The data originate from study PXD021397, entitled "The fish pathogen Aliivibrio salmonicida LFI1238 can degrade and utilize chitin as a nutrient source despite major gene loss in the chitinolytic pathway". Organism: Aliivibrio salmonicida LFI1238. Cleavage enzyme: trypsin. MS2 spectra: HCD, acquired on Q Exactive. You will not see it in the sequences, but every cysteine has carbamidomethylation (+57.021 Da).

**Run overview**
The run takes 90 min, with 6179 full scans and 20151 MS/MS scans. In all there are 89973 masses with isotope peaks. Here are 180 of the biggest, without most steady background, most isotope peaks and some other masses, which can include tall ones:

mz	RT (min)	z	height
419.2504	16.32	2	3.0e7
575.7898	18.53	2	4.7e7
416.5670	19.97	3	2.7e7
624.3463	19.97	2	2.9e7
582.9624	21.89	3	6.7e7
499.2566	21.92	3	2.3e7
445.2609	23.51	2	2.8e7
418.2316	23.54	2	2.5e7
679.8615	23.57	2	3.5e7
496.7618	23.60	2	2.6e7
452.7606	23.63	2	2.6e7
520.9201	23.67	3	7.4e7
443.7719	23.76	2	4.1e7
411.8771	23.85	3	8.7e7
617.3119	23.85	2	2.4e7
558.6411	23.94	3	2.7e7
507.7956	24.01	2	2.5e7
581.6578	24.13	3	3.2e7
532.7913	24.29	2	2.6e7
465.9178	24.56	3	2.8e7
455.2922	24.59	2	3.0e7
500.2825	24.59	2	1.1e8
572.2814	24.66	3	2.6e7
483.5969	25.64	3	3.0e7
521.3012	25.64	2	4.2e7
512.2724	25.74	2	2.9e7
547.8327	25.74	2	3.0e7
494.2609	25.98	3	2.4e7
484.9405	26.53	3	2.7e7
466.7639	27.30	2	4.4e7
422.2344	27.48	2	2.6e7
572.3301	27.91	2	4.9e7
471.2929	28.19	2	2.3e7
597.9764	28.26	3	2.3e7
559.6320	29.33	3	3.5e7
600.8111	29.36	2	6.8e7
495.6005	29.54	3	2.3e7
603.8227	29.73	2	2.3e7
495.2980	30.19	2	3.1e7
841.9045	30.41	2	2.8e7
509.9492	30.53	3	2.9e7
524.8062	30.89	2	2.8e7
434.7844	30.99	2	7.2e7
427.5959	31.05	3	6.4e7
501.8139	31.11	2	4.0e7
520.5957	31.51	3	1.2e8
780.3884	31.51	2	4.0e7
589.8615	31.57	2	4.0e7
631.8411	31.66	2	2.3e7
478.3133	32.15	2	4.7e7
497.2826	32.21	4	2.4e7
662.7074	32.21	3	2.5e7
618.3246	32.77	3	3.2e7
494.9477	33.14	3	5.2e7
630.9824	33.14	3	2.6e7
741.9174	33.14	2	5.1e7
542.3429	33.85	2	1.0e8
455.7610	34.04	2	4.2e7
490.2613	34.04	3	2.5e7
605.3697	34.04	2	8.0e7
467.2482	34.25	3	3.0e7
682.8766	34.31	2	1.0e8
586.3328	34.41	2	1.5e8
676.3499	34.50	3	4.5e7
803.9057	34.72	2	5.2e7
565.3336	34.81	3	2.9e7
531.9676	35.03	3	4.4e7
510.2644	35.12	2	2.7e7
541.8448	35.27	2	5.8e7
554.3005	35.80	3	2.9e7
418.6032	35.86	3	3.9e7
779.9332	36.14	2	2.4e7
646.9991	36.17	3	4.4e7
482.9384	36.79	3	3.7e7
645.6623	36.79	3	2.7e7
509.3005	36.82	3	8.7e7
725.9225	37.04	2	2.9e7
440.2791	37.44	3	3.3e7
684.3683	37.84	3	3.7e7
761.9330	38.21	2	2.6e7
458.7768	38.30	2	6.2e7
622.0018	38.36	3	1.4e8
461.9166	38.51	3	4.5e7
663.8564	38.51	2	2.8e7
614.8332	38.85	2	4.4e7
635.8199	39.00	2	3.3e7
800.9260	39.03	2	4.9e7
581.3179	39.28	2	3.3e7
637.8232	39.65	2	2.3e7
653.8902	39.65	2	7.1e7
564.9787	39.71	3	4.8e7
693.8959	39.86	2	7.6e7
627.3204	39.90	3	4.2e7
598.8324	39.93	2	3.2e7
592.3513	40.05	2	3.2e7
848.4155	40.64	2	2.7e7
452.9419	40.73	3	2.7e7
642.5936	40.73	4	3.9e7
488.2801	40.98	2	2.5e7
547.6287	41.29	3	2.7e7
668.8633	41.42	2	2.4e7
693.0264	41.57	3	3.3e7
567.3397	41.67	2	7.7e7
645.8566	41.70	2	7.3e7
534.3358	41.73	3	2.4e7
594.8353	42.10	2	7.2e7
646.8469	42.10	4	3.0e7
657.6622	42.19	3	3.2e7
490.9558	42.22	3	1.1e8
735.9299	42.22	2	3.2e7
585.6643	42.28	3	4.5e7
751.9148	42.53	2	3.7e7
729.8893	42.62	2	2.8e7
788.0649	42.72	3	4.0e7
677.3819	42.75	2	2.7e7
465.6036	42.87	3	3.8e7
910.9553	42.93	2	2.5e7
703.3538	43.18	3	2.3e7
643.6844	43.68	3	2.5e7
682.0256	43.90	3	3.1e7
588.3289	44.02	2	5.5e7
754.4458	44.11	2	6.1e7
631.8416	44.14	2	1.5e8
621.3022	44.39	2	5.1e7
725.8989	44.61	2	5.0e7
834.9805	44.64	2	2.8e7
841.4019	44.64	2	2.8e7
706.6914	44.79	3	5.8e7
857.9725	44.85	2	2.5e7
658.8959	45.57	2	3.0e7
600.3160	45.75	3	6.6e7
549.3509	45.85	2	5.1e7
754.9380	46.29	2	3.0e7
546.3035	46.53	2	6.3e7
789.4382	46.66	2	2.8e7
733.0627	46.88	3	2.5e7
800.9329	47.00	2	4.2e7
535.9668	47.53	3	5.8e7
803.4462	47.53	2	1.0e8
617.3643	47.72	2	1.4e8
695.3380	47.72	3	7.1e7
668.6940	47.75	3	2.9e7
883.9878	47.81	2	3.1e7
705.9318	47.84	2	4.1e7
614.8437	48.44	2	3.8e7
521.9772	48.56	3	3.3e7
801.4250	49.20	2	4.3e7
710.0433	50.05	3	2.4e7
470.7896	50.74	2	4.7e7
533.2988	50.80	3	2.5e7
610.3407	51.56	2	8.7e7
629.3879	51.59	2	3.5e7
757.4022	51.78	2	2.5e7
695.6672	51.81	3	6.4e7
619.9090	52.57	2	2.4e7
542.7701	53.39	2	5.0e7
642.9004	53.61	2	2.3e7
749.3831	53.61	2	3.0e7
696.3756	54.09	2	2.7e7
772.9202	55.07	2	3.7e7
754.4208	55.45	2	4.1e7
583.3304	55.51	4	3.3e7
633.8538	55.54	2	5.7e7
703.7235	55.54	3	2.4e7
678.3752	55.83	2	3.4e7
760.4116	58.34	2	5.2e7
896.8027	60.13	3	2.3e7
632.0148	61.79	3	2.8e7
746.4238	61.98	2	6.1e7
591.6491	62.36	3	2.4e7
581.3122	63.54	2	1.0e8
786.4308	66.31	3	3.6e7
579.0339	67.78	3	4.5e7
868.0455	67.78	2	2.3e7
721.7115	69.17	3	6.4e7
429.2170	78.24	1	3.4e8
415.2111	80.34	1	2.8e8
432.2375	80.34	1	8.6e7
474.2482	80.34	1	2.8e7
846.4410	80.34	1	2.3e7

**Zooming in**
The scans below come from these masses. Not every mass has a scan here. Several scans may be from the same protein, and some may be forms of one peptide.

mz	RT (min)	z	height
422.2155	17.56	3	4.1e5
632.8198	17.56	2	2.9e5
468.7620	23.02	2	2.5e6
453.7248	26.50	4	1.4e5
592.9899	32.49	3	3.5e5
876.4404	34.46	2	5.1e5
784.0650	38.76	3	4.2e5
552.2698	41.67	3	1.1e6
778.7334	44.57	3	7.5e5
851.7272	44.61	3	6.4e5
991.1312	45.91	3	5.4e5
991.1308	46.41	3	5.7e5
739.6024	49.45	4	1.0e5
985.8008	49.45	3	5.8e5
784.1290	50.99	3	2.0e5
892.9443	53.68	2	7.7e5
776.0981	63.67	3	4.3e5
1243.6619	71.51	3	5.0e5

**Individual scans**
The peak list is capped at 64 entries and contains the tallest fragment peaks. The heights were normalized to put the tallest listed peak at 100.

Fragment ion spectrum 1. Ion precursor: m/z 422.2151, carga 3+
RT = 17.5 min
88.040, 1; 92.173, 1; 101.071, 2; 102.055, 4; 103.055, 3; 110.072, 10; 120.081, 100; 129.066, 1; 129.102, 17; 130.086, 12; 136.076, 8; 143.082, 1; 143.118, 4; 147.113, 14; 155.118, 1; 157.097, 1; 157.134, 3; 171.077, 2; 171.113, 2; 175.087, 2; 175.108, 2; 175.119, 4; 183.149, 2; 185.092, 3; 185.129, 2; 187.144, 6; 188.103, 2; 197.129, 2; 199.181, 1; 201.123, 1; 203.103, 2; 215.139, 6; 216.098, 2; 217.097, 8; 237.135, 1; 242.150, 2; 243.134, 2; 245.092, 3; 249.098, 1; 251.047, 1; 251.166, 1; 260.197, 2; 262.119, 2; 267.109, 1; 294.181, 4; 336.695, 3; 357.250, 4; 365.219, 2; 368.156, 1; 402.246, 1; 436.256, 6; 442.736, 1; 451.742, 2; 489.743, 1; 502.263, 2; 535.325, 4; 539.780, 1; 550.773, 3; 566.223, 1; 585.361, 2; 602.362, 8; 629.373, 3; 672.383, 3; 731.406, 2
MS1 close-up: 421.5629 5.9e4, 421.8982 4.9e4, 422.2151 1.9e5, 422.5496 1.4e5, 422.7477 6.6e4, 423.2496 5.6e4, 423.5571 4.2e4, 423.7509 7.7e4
Labelled peaks: 147.11 [y1]; 294.18 [y2]; 365.22 [y3]; 436.26 [y4]; 535.33 [y5]; 672.38 [y6]; 336.70 [y6 2+]; 451.74 [y8 2+]; 502.26 [y9 2+]; 262.12 [b2]; 129.10 [y1-H2O]; 130.09 [y1-NH3]; 442.74 [y8-H2O 2+]; 550.77 [y10-NH3 2+]; 245.09 [b2-NH3]; 143.08 [internal-AA]; 143.12 [internal-VA-CO]; 171.11 [internal-VA]; 175.11 [internal-TT-CO]; 185.09 [internal-TT-H2O]; 188.10 [internal-NT-CO]; 203.10 [internal-TT]; 216.10 [internal-NT]; 237.14 [internal-HV]; 242.15 [internal-VAA]; 249.10 [internal-EH-H2O]; 267.11 [internal-EH]; 368.16 [internal-TEH]; 102.06 [imm(E)]; 110.07 [imm(H)]; 120.08 [imm(F)]
Rank 1: FNTTEHVAAFK, high
From: UPF0319 protein VSAL_I2129 (VSAL_I2129, B6EI75)

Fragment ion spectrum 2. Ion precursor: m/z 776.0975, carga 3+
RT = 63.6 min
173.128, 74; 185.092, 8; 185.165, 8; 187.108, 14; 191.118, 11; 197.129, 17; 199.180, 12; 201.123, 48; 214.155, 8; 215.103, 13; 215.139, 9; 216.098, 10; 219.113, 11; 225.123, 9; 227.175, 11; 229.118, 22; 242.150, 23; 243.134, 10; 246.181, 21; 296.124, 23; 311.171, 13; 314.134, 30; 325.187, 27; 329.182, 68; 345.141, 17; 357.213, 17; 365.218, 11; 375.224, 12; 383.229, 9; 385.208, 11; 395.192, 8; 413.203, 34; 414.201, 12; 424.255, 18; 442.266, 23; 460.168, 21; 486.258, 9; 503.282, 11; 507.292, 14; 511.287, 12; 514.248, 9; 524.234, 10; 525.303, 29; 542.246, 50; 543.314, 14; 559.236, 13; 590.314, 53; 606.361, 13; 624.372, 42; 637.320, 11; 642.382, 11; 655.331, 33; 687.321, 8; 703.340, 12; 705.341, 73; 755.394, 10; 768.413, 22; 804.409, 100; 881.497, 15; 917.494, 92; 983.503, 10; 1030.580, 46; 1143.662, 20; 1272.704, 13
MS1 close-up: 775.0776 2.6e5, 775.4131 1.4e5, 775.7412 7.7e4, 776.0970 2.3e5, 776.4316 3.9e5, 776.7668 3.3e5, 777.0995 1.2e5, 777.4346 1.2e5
Labelled peaks: 246.18 [y2]; 375.22 [y3]; 503.28 [y4]; 590.31 [y5]; 705.34 [y6]; 804.41 [y7]; 917.49 [y8]; 1030.58 [y9]; 1143.66 [y10]; 1272.70 [y11]; 201.12 [b2]; 329.18 [b3]; 442.27 [b4]; 543.31 [b5]; 642.38 [b6]; 357.21 [y3-H2O]; 486.26 [y4-NH3]; 311.17 [b3-H2O]; 424.26 [b4-H2O]; 525.30 [b5-H2O]; 624.37 [b6-H2O]; 173.13 [a2]; 185.09 [internal-PS]; 187.11 [internal-VD-CO]; 197.13 [internal-VP]; 199.18 [internal-LL-CO]; 214.16 [internal-IQ-CO]; 215.10 [internal-VD]; 215.14 [internal-LT]; 216.10 [internal-SQ]; 225.12 [internal-EL-H2O]; 227.18 [internal-LL]; 229.12 [internal-EV]; 242.15 [internal-IQ]; 243.13 [internal-EL]; 296.12 [internal-PSE-H2O]; 314.13 [internal-PSE]; 345.14 [internal-SQE]; 385.21 [internal-TVPS]; 413.20 [internal-VPSE]; 460.17 [internal-DSQE]; 542.25 [internal-PSEVE]; 655.33 [internal-PSEVEL]
Rank 1: SIQLTVPSEVELLLVDSQEVK, high
From: UPF0319 protein VSAL_I2129 (VSAL_I2129, B6EI75)

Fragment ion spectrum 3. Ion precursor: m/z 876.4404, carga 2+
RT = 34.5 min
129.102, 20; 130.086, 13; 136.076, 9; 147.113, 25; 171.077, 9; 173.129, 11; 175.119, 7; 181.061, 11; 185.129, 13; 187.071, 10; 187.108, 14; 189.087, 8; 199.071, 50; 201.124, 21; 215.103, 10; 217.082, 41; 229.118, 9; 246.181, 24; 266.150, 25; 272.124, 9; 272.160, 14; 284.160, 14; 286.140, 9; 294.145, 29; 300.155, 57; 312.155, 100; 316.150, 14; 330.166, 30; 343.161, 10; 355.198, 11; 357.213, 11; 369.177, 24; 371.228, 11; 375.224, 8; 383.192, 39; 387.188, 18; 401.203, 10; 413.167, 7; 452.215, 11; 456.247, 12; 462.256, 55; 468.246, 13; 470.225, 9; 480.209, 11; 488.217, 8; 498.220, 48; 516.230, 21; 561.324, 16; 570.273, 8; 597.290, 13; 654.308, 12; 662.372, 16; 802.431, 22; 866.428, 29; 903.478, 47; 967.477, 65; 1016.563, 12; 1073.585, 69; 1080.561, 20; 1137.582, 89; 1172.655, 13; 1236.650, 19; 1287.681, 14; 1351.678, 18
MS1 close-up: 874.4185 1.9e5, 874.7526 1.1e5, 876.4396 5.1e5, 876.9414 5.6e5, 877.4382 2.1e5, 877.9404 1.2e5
Labelled peaks: 147.11 [y1]; 246.18 [y2]; 375.22 [y3]; 462.26 [y4]; 561.32 [y5]; 662.37 [y6]; 866.43 [y8]; 967.48 [y9]; 1080.56 [y10]; 1137.58 [y11]; 1236.65 [y12]; 1351.68 [y13]; 217.08 [b2]; 330.17 [b3]; 401.20 [b4]; 516.23 [b5]; 129.10 [y1-H2O]; 130.09 [y1-NH3]; 357.21 [y3-H2O]; 802.43 [y8-CH4SO]; 903.48 [y9-CH4SO]; 1016.56 [y10-CH4SO]; 1073.59 [y11-CH4SO]; 1172.66 [y12-CH4SO]; 1287.68 [y13-CH4SO]; 199.07 [b2-H2O]; 312.16 [b3-H2O]; 383.19 [b4-H2O]; 498.22 [b5-H2O]; 597.29 [b6-H2O]; 654.31 [b7-H2O]; 189.09 [a2]; 173.13 [internal-SL-CO]; 185.13 [internal-LA]; 187.07 [internal-AD]; 187.11 [internal-VS]; 201.12 [internal-SL]; 215.10 [internal-DV]; 229.12 [internal-EV]; 272.12 [internal-DVG]; 272.16 [internal-SLA]; 286.14 [internal-ADV]; 300.16 [internal-LAD]; 316.15 [internal-VSE]; 343.16 [internal-ADVG]; 371.23 [internal-VGIT]; 387.19 [internal-SLAD]
Rank 1: ESLADVGITGM(ox)TVSEVK, high
From: Nitrogen regulatory protein P-II (glnB, B6EJW1)

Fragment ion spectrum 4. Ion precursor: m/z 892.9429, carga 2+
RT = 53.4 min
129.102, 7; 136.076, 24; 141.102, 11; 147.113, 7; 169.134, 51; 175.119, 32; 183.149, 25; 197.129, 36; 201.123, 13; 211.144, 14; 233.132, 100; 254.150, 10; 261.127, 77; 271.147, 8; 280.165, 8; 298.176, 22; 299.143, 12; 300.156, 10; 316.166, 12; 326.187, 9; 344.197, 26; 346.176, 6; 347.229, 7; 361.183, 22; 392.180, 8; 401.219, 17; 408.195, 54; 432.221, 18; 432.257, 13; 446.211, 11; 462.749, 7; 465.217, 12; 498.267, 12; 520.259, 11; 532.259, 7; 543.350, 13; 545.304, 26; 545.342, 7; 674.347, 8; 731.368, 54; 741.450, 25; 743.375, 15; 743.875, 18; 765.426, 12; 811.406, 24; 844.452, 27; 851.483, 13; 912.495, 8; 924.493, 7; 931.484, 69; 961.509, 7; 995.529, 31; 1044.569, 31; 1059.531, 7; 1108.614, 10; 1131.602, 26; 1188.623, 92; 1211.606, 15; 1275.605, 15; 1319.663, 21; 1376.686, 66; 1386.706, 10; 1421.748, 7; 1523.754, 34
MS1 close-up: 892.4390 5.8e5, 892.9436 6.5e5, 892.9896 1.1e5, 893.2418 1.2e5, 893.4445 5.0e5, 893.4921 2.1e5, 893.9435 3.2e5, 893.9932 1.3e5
Labelled peaks: 175.12 [y1]; 432.26 [y4]; 545.34 [y5]; 765.43 [y7]; 912.50 [y8]; 1059.53 [y9]; 1275.61 [y11]; 743.38 [y13 2+]; 300.16 [b3]; 995.53 [y9-CH4SO]; 1211.61 [y11-CH4SO]; 1421.75 [y13-CH4SO]; 136.08 [imm(Y)]; 743.88 [y13 2+ M+1]
Rank 1: ADIPLSEM(ox)FGYIGSLR, fairly high
From: Elongation factor G (fusA, B6ENH1)
Apparently also in the isolation window: M(ox)LFGMGSLSLGELAGER (2+, m/z 892.44): 261.13 [b2]; 361.18 [y3]; 408.20 [b3]; 432.22 [y4]; 465.22 [b4]; 545.30 [y5]; 674.35 [y6]; 731.37 [y7]; 844.45 [y8]; 931.48 [y9]; 1044.57 [y10]; 1131.60 [y11]; 1188.62 [y12]; 1319.66 [y13]; 1376.69 [y14]; 1523.75 [y15]

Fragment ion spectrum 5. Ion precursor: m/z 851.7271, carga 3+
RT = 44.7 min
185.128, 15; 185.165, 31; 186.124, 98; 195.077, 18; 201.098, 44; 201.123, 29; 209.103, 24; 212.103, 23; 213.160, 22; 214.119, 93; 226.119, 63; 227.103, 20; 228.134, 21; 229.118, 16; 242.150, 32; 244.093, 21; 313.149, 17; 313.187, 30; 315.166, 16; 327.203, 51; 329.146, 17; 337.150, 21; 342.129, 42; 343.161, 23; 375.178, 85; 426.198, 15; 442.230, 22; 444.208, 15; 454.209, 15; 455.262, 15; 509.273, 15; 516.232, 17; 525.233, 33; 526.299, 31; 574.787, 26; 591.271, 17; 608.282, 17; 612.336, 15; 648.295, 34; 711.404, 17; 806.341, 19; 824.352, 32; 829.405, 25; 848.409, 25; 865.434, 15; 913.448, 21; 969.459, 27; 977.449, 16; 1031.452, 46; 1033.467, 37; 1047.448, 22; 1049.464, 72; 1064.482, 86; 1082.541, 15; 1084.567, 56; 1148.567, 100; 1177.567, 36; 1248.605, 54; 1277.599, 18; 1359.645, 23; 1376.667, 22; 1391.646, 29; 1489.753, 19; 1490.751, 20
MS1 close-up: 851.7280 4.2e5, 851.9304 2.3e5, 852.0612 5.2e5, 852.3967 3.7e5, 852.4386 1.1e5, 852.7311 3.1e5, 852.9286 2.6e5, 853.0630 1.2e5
Labelled peaks: -
Rank 1: not identified

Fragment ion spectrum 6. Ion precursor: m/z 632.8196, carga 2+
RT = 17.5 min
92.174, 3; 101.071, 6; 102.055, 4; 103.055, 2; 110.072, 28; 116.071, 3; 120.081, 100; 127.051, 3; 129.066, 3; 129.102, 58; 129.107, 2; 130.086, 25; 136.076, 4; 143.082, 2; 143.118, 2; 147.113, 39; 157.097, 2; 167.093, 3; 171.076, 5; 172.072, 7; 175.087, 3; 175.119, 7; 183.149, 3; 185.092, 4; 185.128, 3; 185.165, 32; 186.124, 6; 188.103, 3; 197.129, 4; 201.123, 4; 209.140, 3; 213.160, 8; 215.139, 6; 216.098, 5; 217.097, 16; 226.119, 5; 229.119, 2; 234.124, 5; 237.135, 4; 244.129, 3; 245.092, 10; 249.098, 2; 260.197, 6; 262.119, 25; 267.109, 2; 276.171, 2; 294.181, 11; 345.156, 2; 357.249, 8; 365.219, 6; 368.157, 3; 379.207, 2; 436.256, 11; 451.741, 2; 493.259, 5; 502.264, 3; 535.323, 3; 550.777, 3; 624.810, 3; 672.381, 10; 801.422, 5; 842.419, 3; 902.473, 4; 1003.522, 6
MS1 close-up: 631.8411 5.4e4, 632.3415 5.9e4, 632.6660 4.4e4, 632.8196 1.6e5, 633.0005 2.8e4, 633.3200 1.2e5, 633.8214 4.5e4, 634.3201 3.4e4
The same neutral mass as scan 1, in a different charge state and at about the same time. Recurring here: scan 1's y1, y2, y3, y4, y5, y6, y8 2+ and y9 2+.
Labelled peaks: 147.11 [y1]; 294.18 [y2]; 365.22 [y3]; 436.26 [y4]; 535.32 [y5]; 672.38 [y6]; 801.42 [y7]; 902.47 [y8]; 451.74 [y8 2+]; 1003.52 [y9]; 502.26 [y9 2+]; 262.12 [b2]; 129.10 [y1-H2O]; 130.09 [y1-NH3]; 276.17 [y2-H2O]; 493.26 [y9-H2O 2+]; 550.78 [y10-NH3 2+]; 245.09 [b2-NH3]; 345.16 [b3-H2O]; 234.12 [a2]; 143.08 [internal-AA]; 188.10 [internal-NT-CO]; 209.14 [internal-HV-CO]; 216.10 [internal-NT]; 237.14 [internal-HV]; 249.10 [internal-EH-H2O]; 267.11 [internal-EH]; 368.16 [internal-TEH]; 379.21 [internal-HVAA]; 102.06 [imm(E)]; 110.07 [imm(H)]; 120.08 [imm(F)]
Rank 1: FNTTEHVAAFK, high
From: UPF0319 protein VSAL_I2129 (VSAL_I2129, B6EI75)

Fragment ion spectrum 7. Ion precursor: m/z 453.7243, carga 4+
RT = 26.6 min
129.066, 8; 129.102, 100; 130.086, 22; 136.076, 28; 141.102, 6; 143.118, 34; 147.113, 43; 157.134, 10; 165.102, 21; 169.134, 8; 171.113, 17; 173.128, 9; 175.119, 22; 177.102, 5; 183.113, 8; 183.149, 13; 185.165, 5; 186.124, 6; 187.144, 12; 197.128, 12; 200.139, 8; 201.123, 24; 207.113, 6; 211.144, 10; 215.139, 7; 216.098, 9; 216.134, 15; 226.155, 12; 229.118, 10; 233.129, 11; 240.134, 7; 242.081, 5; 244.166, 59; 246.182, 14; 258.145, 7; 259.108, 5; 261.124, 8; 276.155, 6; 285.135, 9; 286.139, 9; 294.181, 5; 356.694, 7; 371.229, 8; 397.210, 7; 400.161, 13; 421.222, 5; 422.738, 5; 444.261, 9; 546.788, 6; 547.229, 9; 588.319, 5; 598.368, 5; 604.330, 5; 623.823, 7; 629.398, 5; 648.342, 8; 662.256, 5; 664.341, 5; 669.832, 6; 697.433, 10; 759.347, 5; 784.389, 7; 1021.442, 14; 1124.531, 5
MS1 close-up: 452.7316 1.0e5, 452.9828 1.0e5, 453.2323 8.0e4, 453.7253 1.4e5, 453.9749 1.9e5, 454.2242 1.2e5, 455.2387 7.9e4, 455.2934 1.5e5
Labelled peaks: -
Rank 1: none found

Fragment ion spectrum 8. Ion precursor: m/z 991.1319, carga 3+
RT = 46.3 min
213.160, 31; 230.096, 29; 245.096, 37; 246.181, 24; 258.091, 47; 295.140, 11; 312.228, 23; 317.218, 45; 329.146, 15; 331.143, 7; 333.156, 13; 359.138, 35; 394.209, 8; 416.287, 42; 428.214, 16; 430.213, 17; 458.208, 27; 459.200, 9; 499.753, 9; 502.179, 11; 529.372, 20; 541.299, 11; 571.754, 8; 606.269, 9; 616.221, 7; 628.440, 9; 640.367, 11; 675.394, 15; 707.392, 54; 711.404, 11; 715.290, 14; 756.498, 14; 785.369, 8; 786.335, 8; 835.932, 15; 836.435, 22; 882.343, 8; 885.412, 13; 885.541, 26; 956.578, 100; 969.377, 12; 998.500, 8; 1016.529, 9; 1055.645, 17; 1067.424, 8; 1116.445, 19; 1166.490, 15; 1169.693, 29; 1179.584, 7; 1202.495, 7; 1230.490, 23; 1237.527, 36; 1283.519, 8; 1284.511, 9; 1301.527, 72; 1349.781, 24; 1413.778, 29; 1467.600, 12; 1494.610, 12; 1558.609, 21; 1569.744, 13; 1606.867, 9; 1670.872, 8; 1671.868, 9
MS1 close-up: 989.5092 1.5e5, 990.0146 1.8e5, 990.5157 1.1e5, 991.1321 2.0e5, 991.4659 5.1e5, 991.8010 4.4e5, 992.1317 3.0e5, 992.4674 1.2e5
Labelled peaks: 246.18 [y2]; 317.22 [y3]; 416.29 [y4]; 529.37 [y5]; 628.44 [y6]; 756.50 [y7]; 885.54 [y8]; 956.58 [y9]; 1055.65 [y10]; 1169.69 [y11]; 1413.78 [y13]; 707.39 [y13 2+]; 1670.87 [y15]; 835.93 [y15 2+]; 333.16 [b3]; 1067.42 [b9]; 1230.49 [b10]; 1301.53 [b11]; 1558.61 [b13]; 1349.78 [y13-CH4SO]; 675.39 [y13-CH4SO 2+]; 1606.87 [y15-CH4SO]; 1166.49 [b10-CH4SO]; 1237.53 [b11-CH4SO]; 1283.52 [b11-H2O]; 1284.51 [b11-NH3]; 1494.61 [b13-CH4SO]; 1202.50 [a10]; 213.16 [internal-VI]; 230.10 [internal-PC-CO]; 245.10 [internal-PM(ox)]; 258.09 [internal-PC]; 312.23 [internal-VIV]; 329.15 [internal-AEQ]; 359.14 [internal-PM(ox)N]; 428.21 [internal-VAEQ]; 458.21 [internal-PM(ox)NV]; 459.20 [internal-SHYA]; 502.18 [internal-PCPM(ox)]; 616.22 [internal-PCPM(ox)N]; 715.29 [internal-PCPM(ox)NV]; 836.44 [y15 2+ M+1]; 1671.87 [y15 M+1]
Rank 1: GQFSM(ox)EFSHYAPCPM(ox)NVAEQVIVAVK, high
From: Elongation factor G (fusA, B6ENH1)

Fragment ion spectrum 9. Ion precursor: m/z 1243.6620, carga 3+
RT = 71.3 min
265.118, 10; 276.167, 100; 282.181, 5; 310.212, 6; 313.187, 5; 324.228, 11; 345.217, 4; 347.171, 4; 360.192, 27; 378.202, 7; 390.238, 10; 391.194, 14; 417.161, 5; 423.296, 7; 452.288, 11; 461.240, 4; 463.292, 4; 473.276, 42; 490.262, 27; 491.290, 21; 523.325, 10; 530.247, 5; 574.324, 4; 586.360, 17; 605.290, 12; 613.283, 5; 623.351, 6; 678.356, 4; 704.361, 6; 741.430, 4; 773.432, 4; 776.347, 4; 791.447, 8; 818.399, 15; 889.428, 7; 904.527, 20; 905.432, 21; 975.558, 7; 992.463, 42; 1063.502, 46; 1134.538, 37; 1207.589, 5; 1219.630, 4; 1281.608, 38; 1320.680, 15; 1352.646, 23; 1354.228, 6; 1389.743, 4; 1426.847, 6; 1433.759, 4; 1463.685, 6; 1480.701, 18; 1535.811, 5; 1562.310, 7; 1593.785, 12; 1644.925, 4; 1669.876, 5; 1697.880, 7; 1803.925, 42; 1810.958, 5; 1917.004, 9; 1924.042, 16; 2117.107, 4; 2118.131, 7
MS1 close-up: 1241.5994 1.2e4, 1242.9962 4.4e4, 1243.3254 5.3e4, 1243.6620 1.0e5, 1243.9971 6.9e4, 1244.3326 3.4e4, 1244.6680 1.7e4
Labelled peaks: 1562.31 [y28 2+]
Rank 1: LGAPPLGGVGCGIATAIVYWLM(ox)FVAM(ox)IIYTFVAPK, very low; or M(ox)SELLWNLASFIIALGILVAVHEYGHFWVARR isolated at M+1, very low
Another sequence also explains some of the peaks.
From: Multidrug resistance protein NorM (norM, B6EKI1), if the peptide is right

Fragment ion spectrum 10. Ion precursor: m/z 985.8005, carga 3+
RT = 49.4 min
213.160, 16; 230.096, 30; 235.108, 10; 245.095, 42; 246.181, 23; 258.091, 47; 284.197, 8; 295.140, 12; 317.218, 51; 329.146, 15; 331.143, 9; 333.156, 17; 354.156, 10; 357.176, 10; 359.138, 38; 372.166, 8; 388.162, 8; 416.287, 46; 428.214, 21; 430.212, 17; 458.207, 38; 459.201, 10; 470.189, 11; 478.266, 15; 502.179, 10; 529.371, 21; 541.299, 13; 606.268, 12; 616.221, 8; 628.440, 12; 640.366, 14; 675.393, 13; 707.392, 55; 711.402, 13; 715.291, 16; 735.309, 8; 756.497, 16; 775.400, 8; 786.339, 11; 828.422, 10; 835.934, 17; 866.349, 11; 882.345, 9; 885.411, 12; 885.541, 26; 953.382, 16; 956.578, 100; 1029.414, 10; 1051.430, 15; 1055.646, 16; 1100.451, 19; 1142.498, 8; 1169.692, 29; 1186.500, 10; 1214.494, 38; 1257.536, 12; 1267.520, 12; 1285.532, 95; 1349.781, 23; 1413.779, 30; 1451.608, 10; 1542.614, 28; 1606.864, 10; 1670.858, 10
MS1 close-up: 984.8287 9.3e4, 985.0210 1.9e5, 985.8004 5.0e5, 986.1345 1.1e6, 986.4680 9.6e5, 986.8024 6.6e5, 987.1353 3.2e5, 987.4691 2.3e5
Relative to scan 8, this peptide measures about 15.99 Da lighter. Recurring here: that scan's y8, y9, y10, y11, y13, y13 2+, y15 and y15 2+. Moved by the same mass: that scan's b9 to 1051.43, b10 to 1214.49, b11 to 1285.53, b13 to 1542.61.
Labelled peaks: 246.18 [y2]; 317.22 [y3]; 416.29 [y4]; 529.37 [y5]; 628.44 [y6]; 756.50 [y7]; 885.54 [y8]; 956.58 [y9]; 1055.65 [y10]; 1169.69 [y11]; 1413.78 [y13]; 707.39 [y13 2+]; 1670.86 [y15]; 835.93 [y15 2+]; 333.16 [b3]; 1051.43 [b9]; 1214.49 [b10]; 1285.53 [b11]; 1542.61 [b13]; 1100.45 [b19 2+]; 1349.78 [y13-CH4SO]; 675.39 [y13-CH4SO 2+]; 1606.86 [y15-CH4SO]; 1267.52 [b11-H2O]; 1186.50 [a10]; 1257.54 [a11]; 213.16 [internal-VI]; 230.10 [internal-PC-CO]; 235.11 [internal-FS]; 245.10 [internal-PM(ox)]; 258.09 [internal-PC]; 284.20 [internal-IVA]; 329.15 [internal-AEQ]; 354.16 [internal-FSH-H2O]; 357.18 [internal-EQV]; 359.14 [internal-PM(ox)N]; 372.17 [internal-FSH]; 388.16 [internal-SHY]; 428.21 [internal-VAEQ]; 458.21 [internal-PM(ox)NV]; 459.20 [internal-SHYA]; 502.18 [internal-PCPM(ox)]; 616.22 [internal-PCPM(ox)N]; 715.29 [internal-PCPM(ox)NV]
Rank 1: GQFSMEFSHYAPCPM(ox)NVAEQVIVAVK, high
From: Elongation factor G (fusA, B6ENH1)

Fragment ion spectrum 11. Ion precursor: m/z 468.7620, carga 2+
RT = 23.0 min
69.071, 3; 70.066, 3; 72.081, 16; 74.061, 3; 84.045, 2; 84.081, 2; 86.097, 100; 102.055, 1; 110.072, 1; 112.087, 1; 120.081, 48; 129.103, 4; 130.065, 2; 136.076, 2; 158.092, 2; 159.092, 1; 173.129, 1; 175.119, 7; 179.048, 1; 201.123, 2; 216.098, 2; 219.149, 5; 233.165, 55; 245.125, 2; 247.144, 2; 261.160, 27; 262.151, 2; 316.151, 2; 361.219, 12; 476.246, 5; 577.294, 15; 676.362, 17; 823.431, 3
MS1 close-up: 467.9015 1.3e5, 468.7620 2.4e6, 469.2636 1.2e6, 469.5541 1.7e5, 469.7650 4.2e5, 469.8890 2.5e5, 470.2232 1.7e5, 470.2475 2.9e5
Labelled peaks: 175.12 [y1]; 262.15 [y2]; 361.22 [y3]; 476.25 [y4]; 577.29 [y5]; 676.36 [y6]; 823.43 [y7]; 261.16 [b2]; 158.09 [y1-NH3]; 245.13 [y2-NH3]; 233.17 [a2]; 173.13 [internal-VT-CO]; 201.12 [internal-VT]; 219.15 [internal-FV-CO]; 247.14 [internal-FV]; 316.15 [internal-VTD]; 72.08 [imm(V)]; 74.06 [imm(T)]; 86.10 [imm(L/I)]; 112.09 [imm(R-NH3)]; 120.08 [imm(F)]
Rank 1: IFVTDVSR, high
From: Nitrogen regulatory protein P-II (glnB, B6EJW1)

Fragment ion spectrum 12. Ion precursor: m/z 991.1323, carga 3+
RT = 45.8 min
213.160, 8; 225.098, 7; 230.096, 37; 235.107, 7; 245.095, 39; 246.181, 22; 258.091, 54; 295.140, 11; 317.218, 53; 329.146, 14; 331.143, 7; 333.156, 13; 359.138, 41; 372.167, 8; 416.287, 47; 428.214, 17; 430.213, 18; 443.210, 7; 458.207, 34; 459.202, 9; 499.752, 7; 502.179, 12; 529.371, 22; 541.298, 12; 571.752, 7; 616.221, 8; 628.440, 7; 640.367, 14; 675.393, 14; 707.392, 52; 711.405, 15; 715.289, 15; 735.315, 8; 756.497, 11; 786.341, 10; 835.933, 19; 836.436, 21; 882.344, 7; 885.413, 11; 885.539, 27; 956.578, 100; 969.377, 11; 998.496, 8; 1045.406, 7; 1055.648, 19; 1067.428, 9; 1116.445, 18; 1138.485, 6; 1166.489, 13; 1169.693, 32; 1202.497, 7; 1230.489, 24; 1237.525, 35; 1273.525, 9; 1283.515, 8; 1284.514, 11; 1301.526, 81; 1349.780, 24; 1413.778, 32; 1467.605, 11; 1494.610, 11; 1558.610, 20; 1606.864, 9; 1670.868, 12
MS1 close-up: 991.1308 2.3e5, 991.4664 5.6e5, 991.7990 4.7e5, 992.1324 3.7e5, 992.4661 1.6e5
Same precursor as scan 8. Recurring here: scan 8's y8, y9, y10, y11, y13, y13 2+, y15 and y15 2+.
Labelled peaks: 246.18 [y2]; 317.22 [y3]; 416.29 [y4]; 529.37 [y5]; 628.44 [y6]; 756.50 [y7]; 885.54 [y8]; 956.58 [y9]; 1055.65 [y10]; 1169.69 [y11]; 1413.78 [y13]; 707.39 [y13 2+]; 1670.87 [y15]; 835.93 [y15 2+]; 333.16 [b3]; 1067.43 [b9]; 1230.49 [b10]; 1301.53 [b11]; 1558.61 [b13]; 1349.78 [y13-CH4SO]; 675.39 [y13-CH4SO 2+]; 1606.86 [y15-CH4SO]; 1166.49 [b10-CH4SO]; 1237.53 [b11-CH4SO]; 1283.52 [b11-H2O]; 1494.61 [b13-CH4SO]; 1202.50 [a10]; 1273.53 [a11]; 213.16 [internal-VI]; 225.10 [internal-SH]; 230.10 [internal-PC-CO]; 235.11 [internal-FS]; 245.10 [internal-PM(ox)]; 258.09 [internal-PC]; 329.15 [internal-AEQ]; 359.14 [internal-PM(ox)N]; 372.17 [internal-FSH]; 428.21 [internal-VAEQ]; 458.21 [internal-PM(ox)NV]; 459.20 [internal-SHYA]; 502.18 [internal-PCPM(ox)]; 616.22 [internal-PCPM(ox)N]; 715.29 [internal-PCPM(ox)NV]; 836.44 [y15 2+ M+1]; 1284.51 [b11-H2O M+1]
Rank 1: GQFSM(ox)EFSHYAPCPM(ox)NVAEQVIVAVK, high
From: Elongation factor G (fusA, B6ENH1)

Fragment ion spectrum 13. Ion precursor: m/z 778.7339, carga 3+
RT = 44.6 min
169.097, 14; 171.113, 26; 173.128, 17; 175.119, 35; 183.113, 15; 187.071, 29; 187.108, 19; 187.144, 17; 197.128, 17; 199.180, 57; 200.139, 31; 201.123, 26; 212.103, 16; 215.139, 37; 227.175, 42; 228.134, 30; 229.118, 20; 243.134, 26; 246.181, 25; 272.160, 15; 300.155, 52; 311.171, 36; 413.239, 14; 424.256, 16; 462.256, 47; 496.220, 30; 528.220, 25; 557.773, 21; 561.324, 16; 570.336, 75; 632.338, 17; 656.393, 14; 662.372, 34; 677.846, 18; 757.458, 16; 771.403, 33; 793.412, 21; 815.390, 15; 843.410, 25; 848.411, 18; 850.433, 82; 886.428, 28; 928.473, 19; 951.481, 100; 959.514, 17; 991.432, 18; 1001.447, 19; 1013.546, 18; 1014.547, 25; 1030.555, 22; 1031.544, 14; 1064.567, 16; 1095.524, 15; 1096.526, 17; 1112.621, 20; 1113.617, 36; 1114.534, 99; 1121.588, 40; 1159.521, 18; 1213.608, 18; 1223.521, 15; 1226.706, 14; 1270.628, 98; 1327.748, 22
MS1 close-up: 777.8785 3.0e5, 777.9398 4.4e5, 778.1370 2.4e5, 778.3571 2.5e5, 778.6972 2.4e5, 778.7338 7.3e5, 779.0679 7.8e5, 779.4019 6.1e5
Compared with scan 3, this peptide measures about 582.31 Da heavier. Recurring here: that scan's y2, y4, y5 and y6.
Labelled peaks: 246.18 [y2]; 462.26 [y4]; 561.32 [y5]; 662.37 [y6]; 793.41 [y7]; 850.43 [y8]; 951.48 [y9]; 1064.57 [y10]; 1121.59 [y11]; 229.12 [b2]; 815.39 [b7]; 928.47 [b8]; 1114.53 [b10]; 557.77 [b10 2+]; 1213.61 [b11]; 1270.63 [b12]; 272.16 [y5-H2O 2+]; 1096.53 [b10-H2O]; 201.12 [a2]; 169.10 [internal-VS-H2O]; 171.11 [internal-GI]; 187.07 [internal-AD]; 187.11 [internal-VS]; 187.14 [internal-IT-CO]; 197.13 [internal-IT-H2O]; 215.14 [internal-IT]; 300.16 [internal-LAD]
Rank 1: LDDVRESLADVGITGMTVSEVK, high
From: Nitrogen regulatory protein P-II (glnB, B6EJW1)

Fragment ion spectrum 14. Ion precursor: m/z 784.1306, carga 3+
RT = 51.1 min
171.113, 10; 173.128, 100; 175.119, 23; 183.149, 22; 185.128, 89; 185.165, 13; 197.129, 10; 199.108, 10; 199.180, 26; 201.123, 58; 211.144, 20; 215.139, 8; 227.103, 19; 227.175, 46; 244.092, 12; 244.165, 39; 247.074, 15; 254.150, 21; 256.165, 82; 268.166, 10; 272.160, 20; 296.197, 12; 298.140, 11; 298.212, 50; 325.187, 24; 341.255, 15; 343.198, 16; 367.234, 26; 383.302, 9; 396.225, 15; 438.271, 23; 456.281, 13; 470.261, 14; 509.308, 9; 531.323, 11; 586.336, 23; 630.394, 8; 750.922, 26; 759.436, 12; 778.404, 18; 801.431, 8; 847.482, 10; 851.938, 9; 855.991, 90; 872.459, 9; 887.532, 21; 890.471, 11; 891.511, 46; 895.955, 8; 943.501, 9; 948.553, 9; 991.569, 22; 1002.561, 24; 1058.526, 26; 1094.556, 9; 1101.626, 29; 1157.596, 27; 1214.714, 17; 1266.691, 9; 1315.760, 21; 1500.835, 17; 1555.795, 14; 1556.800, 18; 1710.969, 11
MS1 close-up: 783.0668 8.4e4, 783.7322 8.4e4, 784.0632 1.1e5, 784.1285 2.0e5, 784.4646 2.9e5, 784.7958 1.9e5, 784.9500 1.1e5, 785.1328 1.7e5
Labelled peaks: 175.12 [y1]; 531.32 [y5]; 630.39 [y6]; 759.44 [y7]; 887.53 [y8]; 1002.56 [y9]; 1101.63 [y10]; 1214.71 [y11]; 1315.76 [y12]; 1500.84 [y14]; 750.92 [y14 2+]; 1710.97 [y16]; 855.99 [y16 2+]; 891.51 [y17 2+]; 991.57 [y19 2+]; 185.13 [b2]; 256.17 [b3]; 456.28 [b5]; 847.48 [y16-NH3 2+]; 438.27 [b5-H2O]; 171.11 [internal-IG]; 173.13 [internal-IS-CO]; 183.15 [internal-PI-CO]; 197.13 [internal-TI-H2O]; 201.12 [internal-IS]; 211.14 [internal-PI]; 215.14 [internal-TI]; 254.15 [internal-AIS-H2O]; 268.17 [internal-PIG]; 272.16 [internal-AIS]; 325.19 [internal-QTI-H2O]; 343.20 [internal-QTI]; 396.23 [internal-PIGQ]
Rank 1: LAAISIAPIGQTIVDKEVASVVR, high
From: Inner membrane protein YccF (VSAL_I1374, B6EKH4)

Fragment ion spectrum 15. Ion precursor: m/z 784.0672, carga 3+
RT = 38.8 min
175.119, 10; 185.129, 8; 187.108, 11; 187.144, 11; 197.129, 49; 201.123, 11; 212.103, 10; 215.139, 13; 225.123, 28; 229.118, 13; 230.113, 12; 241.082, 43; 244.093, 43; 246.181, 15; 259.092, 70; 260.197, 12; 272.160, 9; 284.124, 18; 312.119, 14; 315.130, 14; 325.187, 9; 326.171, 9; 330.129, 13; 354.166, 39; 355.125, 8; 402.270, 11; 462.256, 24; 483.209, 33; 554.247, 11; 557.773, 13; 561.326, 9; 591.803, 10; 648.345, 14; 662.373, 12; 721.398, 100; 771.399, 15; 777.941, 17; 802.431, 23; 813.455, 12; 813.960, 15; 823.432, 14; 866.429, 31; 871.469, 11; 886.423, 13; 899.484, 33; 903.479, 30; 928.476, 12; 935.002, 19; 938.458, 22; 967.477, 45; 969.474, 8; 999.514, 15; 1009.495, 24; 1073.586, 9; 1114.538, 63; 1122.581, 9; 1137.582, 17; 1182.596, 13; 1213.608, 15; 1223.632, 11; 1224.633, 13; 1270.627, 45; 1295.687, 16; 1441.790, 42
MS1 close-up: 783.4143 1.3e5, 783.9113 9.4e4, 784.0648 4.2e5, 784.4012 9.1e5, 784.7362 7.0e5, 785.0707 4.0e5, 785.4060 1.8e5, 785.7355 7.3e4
Against scan 13, the neutral mass is about 16.00 Da heavier. Recurring here: that scan's b10, b10 2+, b11, b12, y2, y4, y5 and y6. Moved by the same mass: scan 13's y8 to 866.43, y9 to 967.48, y11 to 1137.58.
Labelled peaks: 246.18 [y2]; 462.26 [y4]; 561.33 [y5]; 662.37 [y6]; 866.43 [y8]; 967.48 [y9]; 1137.58 [y11]; 229.12 [b2]; 928.48 [b8]; 999.51 [b9]; 1114.54 [b10]; 557.77 [b10 2+]; 1213.61 [b11]; 1270.63 [b12]; 771.40 [b15 2+]; 272.16 [y5-H2O 2+]; 802.43 [y8-CH4SO]; 903.48 [y9-CH4SO]; 1073.59 [y11-CH4SO]; 886.42 [b17-H2O 2+]; 201.12 [a2]; 330.13 [internal-DDV]
Rank 1: LDDVRESLADVGITGM(ox)TVSEVK, high
From: Nitrogen regulatory protein P-II (glnB, B6EJW1)

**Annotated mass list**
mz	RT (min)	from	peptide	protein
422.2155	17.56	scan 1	FNTTEHVAAFK	VSAL_I2129
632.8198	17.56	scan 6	FNTTEHVAAFK	VSAL_I2129
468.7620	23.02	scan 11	IFVTDVSR	glnB
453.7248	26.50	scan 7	unassigned	-
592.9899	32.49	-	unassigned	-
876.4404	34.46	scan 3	ESLADVGITGM(ox)TVSEVK	glnB
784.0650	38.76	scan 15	LDDVRESLADVGITGM(ox)TVSEVK	glnB
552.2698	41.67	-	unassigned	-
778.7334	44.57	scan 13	LDDVRESLADVGITGMTVSEVK	glnB
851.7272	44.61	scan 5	unassigned	-
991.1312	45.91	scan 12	GQFSM(ox)EFSHYAPCPM(ox)NVAEQVIVAVK	fusA
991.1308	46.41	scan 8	GQFSM(ox)EFSHYAPCPM(ox)NVAEQVIVAVK	fusA
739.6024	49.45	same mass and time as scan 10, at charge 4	GQFSMEFSHYAPCPM(ox)NVAEQVIVAVK	fusA
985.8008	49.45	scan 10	GQFSMEFSHYAPCPM(ox)NVAEQVIVAVK	fusA
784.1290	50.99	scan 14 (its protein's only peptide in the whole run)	LAAISIAPIGQTIVDKEVASVVR	Inner membrane protein YccF (B6EKH4) (rests on one peptide)
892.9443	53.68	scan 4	ADIPLSEM(ox)FGYIGSLR	fusA
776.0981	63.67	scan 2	SIQLTVPSEVELLLVDSQEVK	VSAL_I2129
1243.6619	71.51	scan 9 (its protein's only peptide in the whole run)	LGAPPLGGVGCGIATAIVYWLM(ox)FVAM(ox)IIYTFVAPK (only a guess)	norM, if the peptide is right (rests on one peptide)

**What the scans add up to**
- Scans 1, 2 and 6: 2 peptides of UPF0319 protein VSAL_I2129 (VSAL_I2129, B6EI75). These scans cover residues 22-42 and 153-163 of its 208 residues.
- Scans 3, 11, 13 and 15: 3 peptides of Nitrogen regulatory protein P-II (glnB, B6EJW1). These scans cover residues 13-34 and 91-98 of its 112 residues.
- Scans 4, 8, 10 and 12: 2 peptides of Elongation factor G (fusA, B6ENH1). These scans cover residues 641-656 and 663-688 of its 694 residues.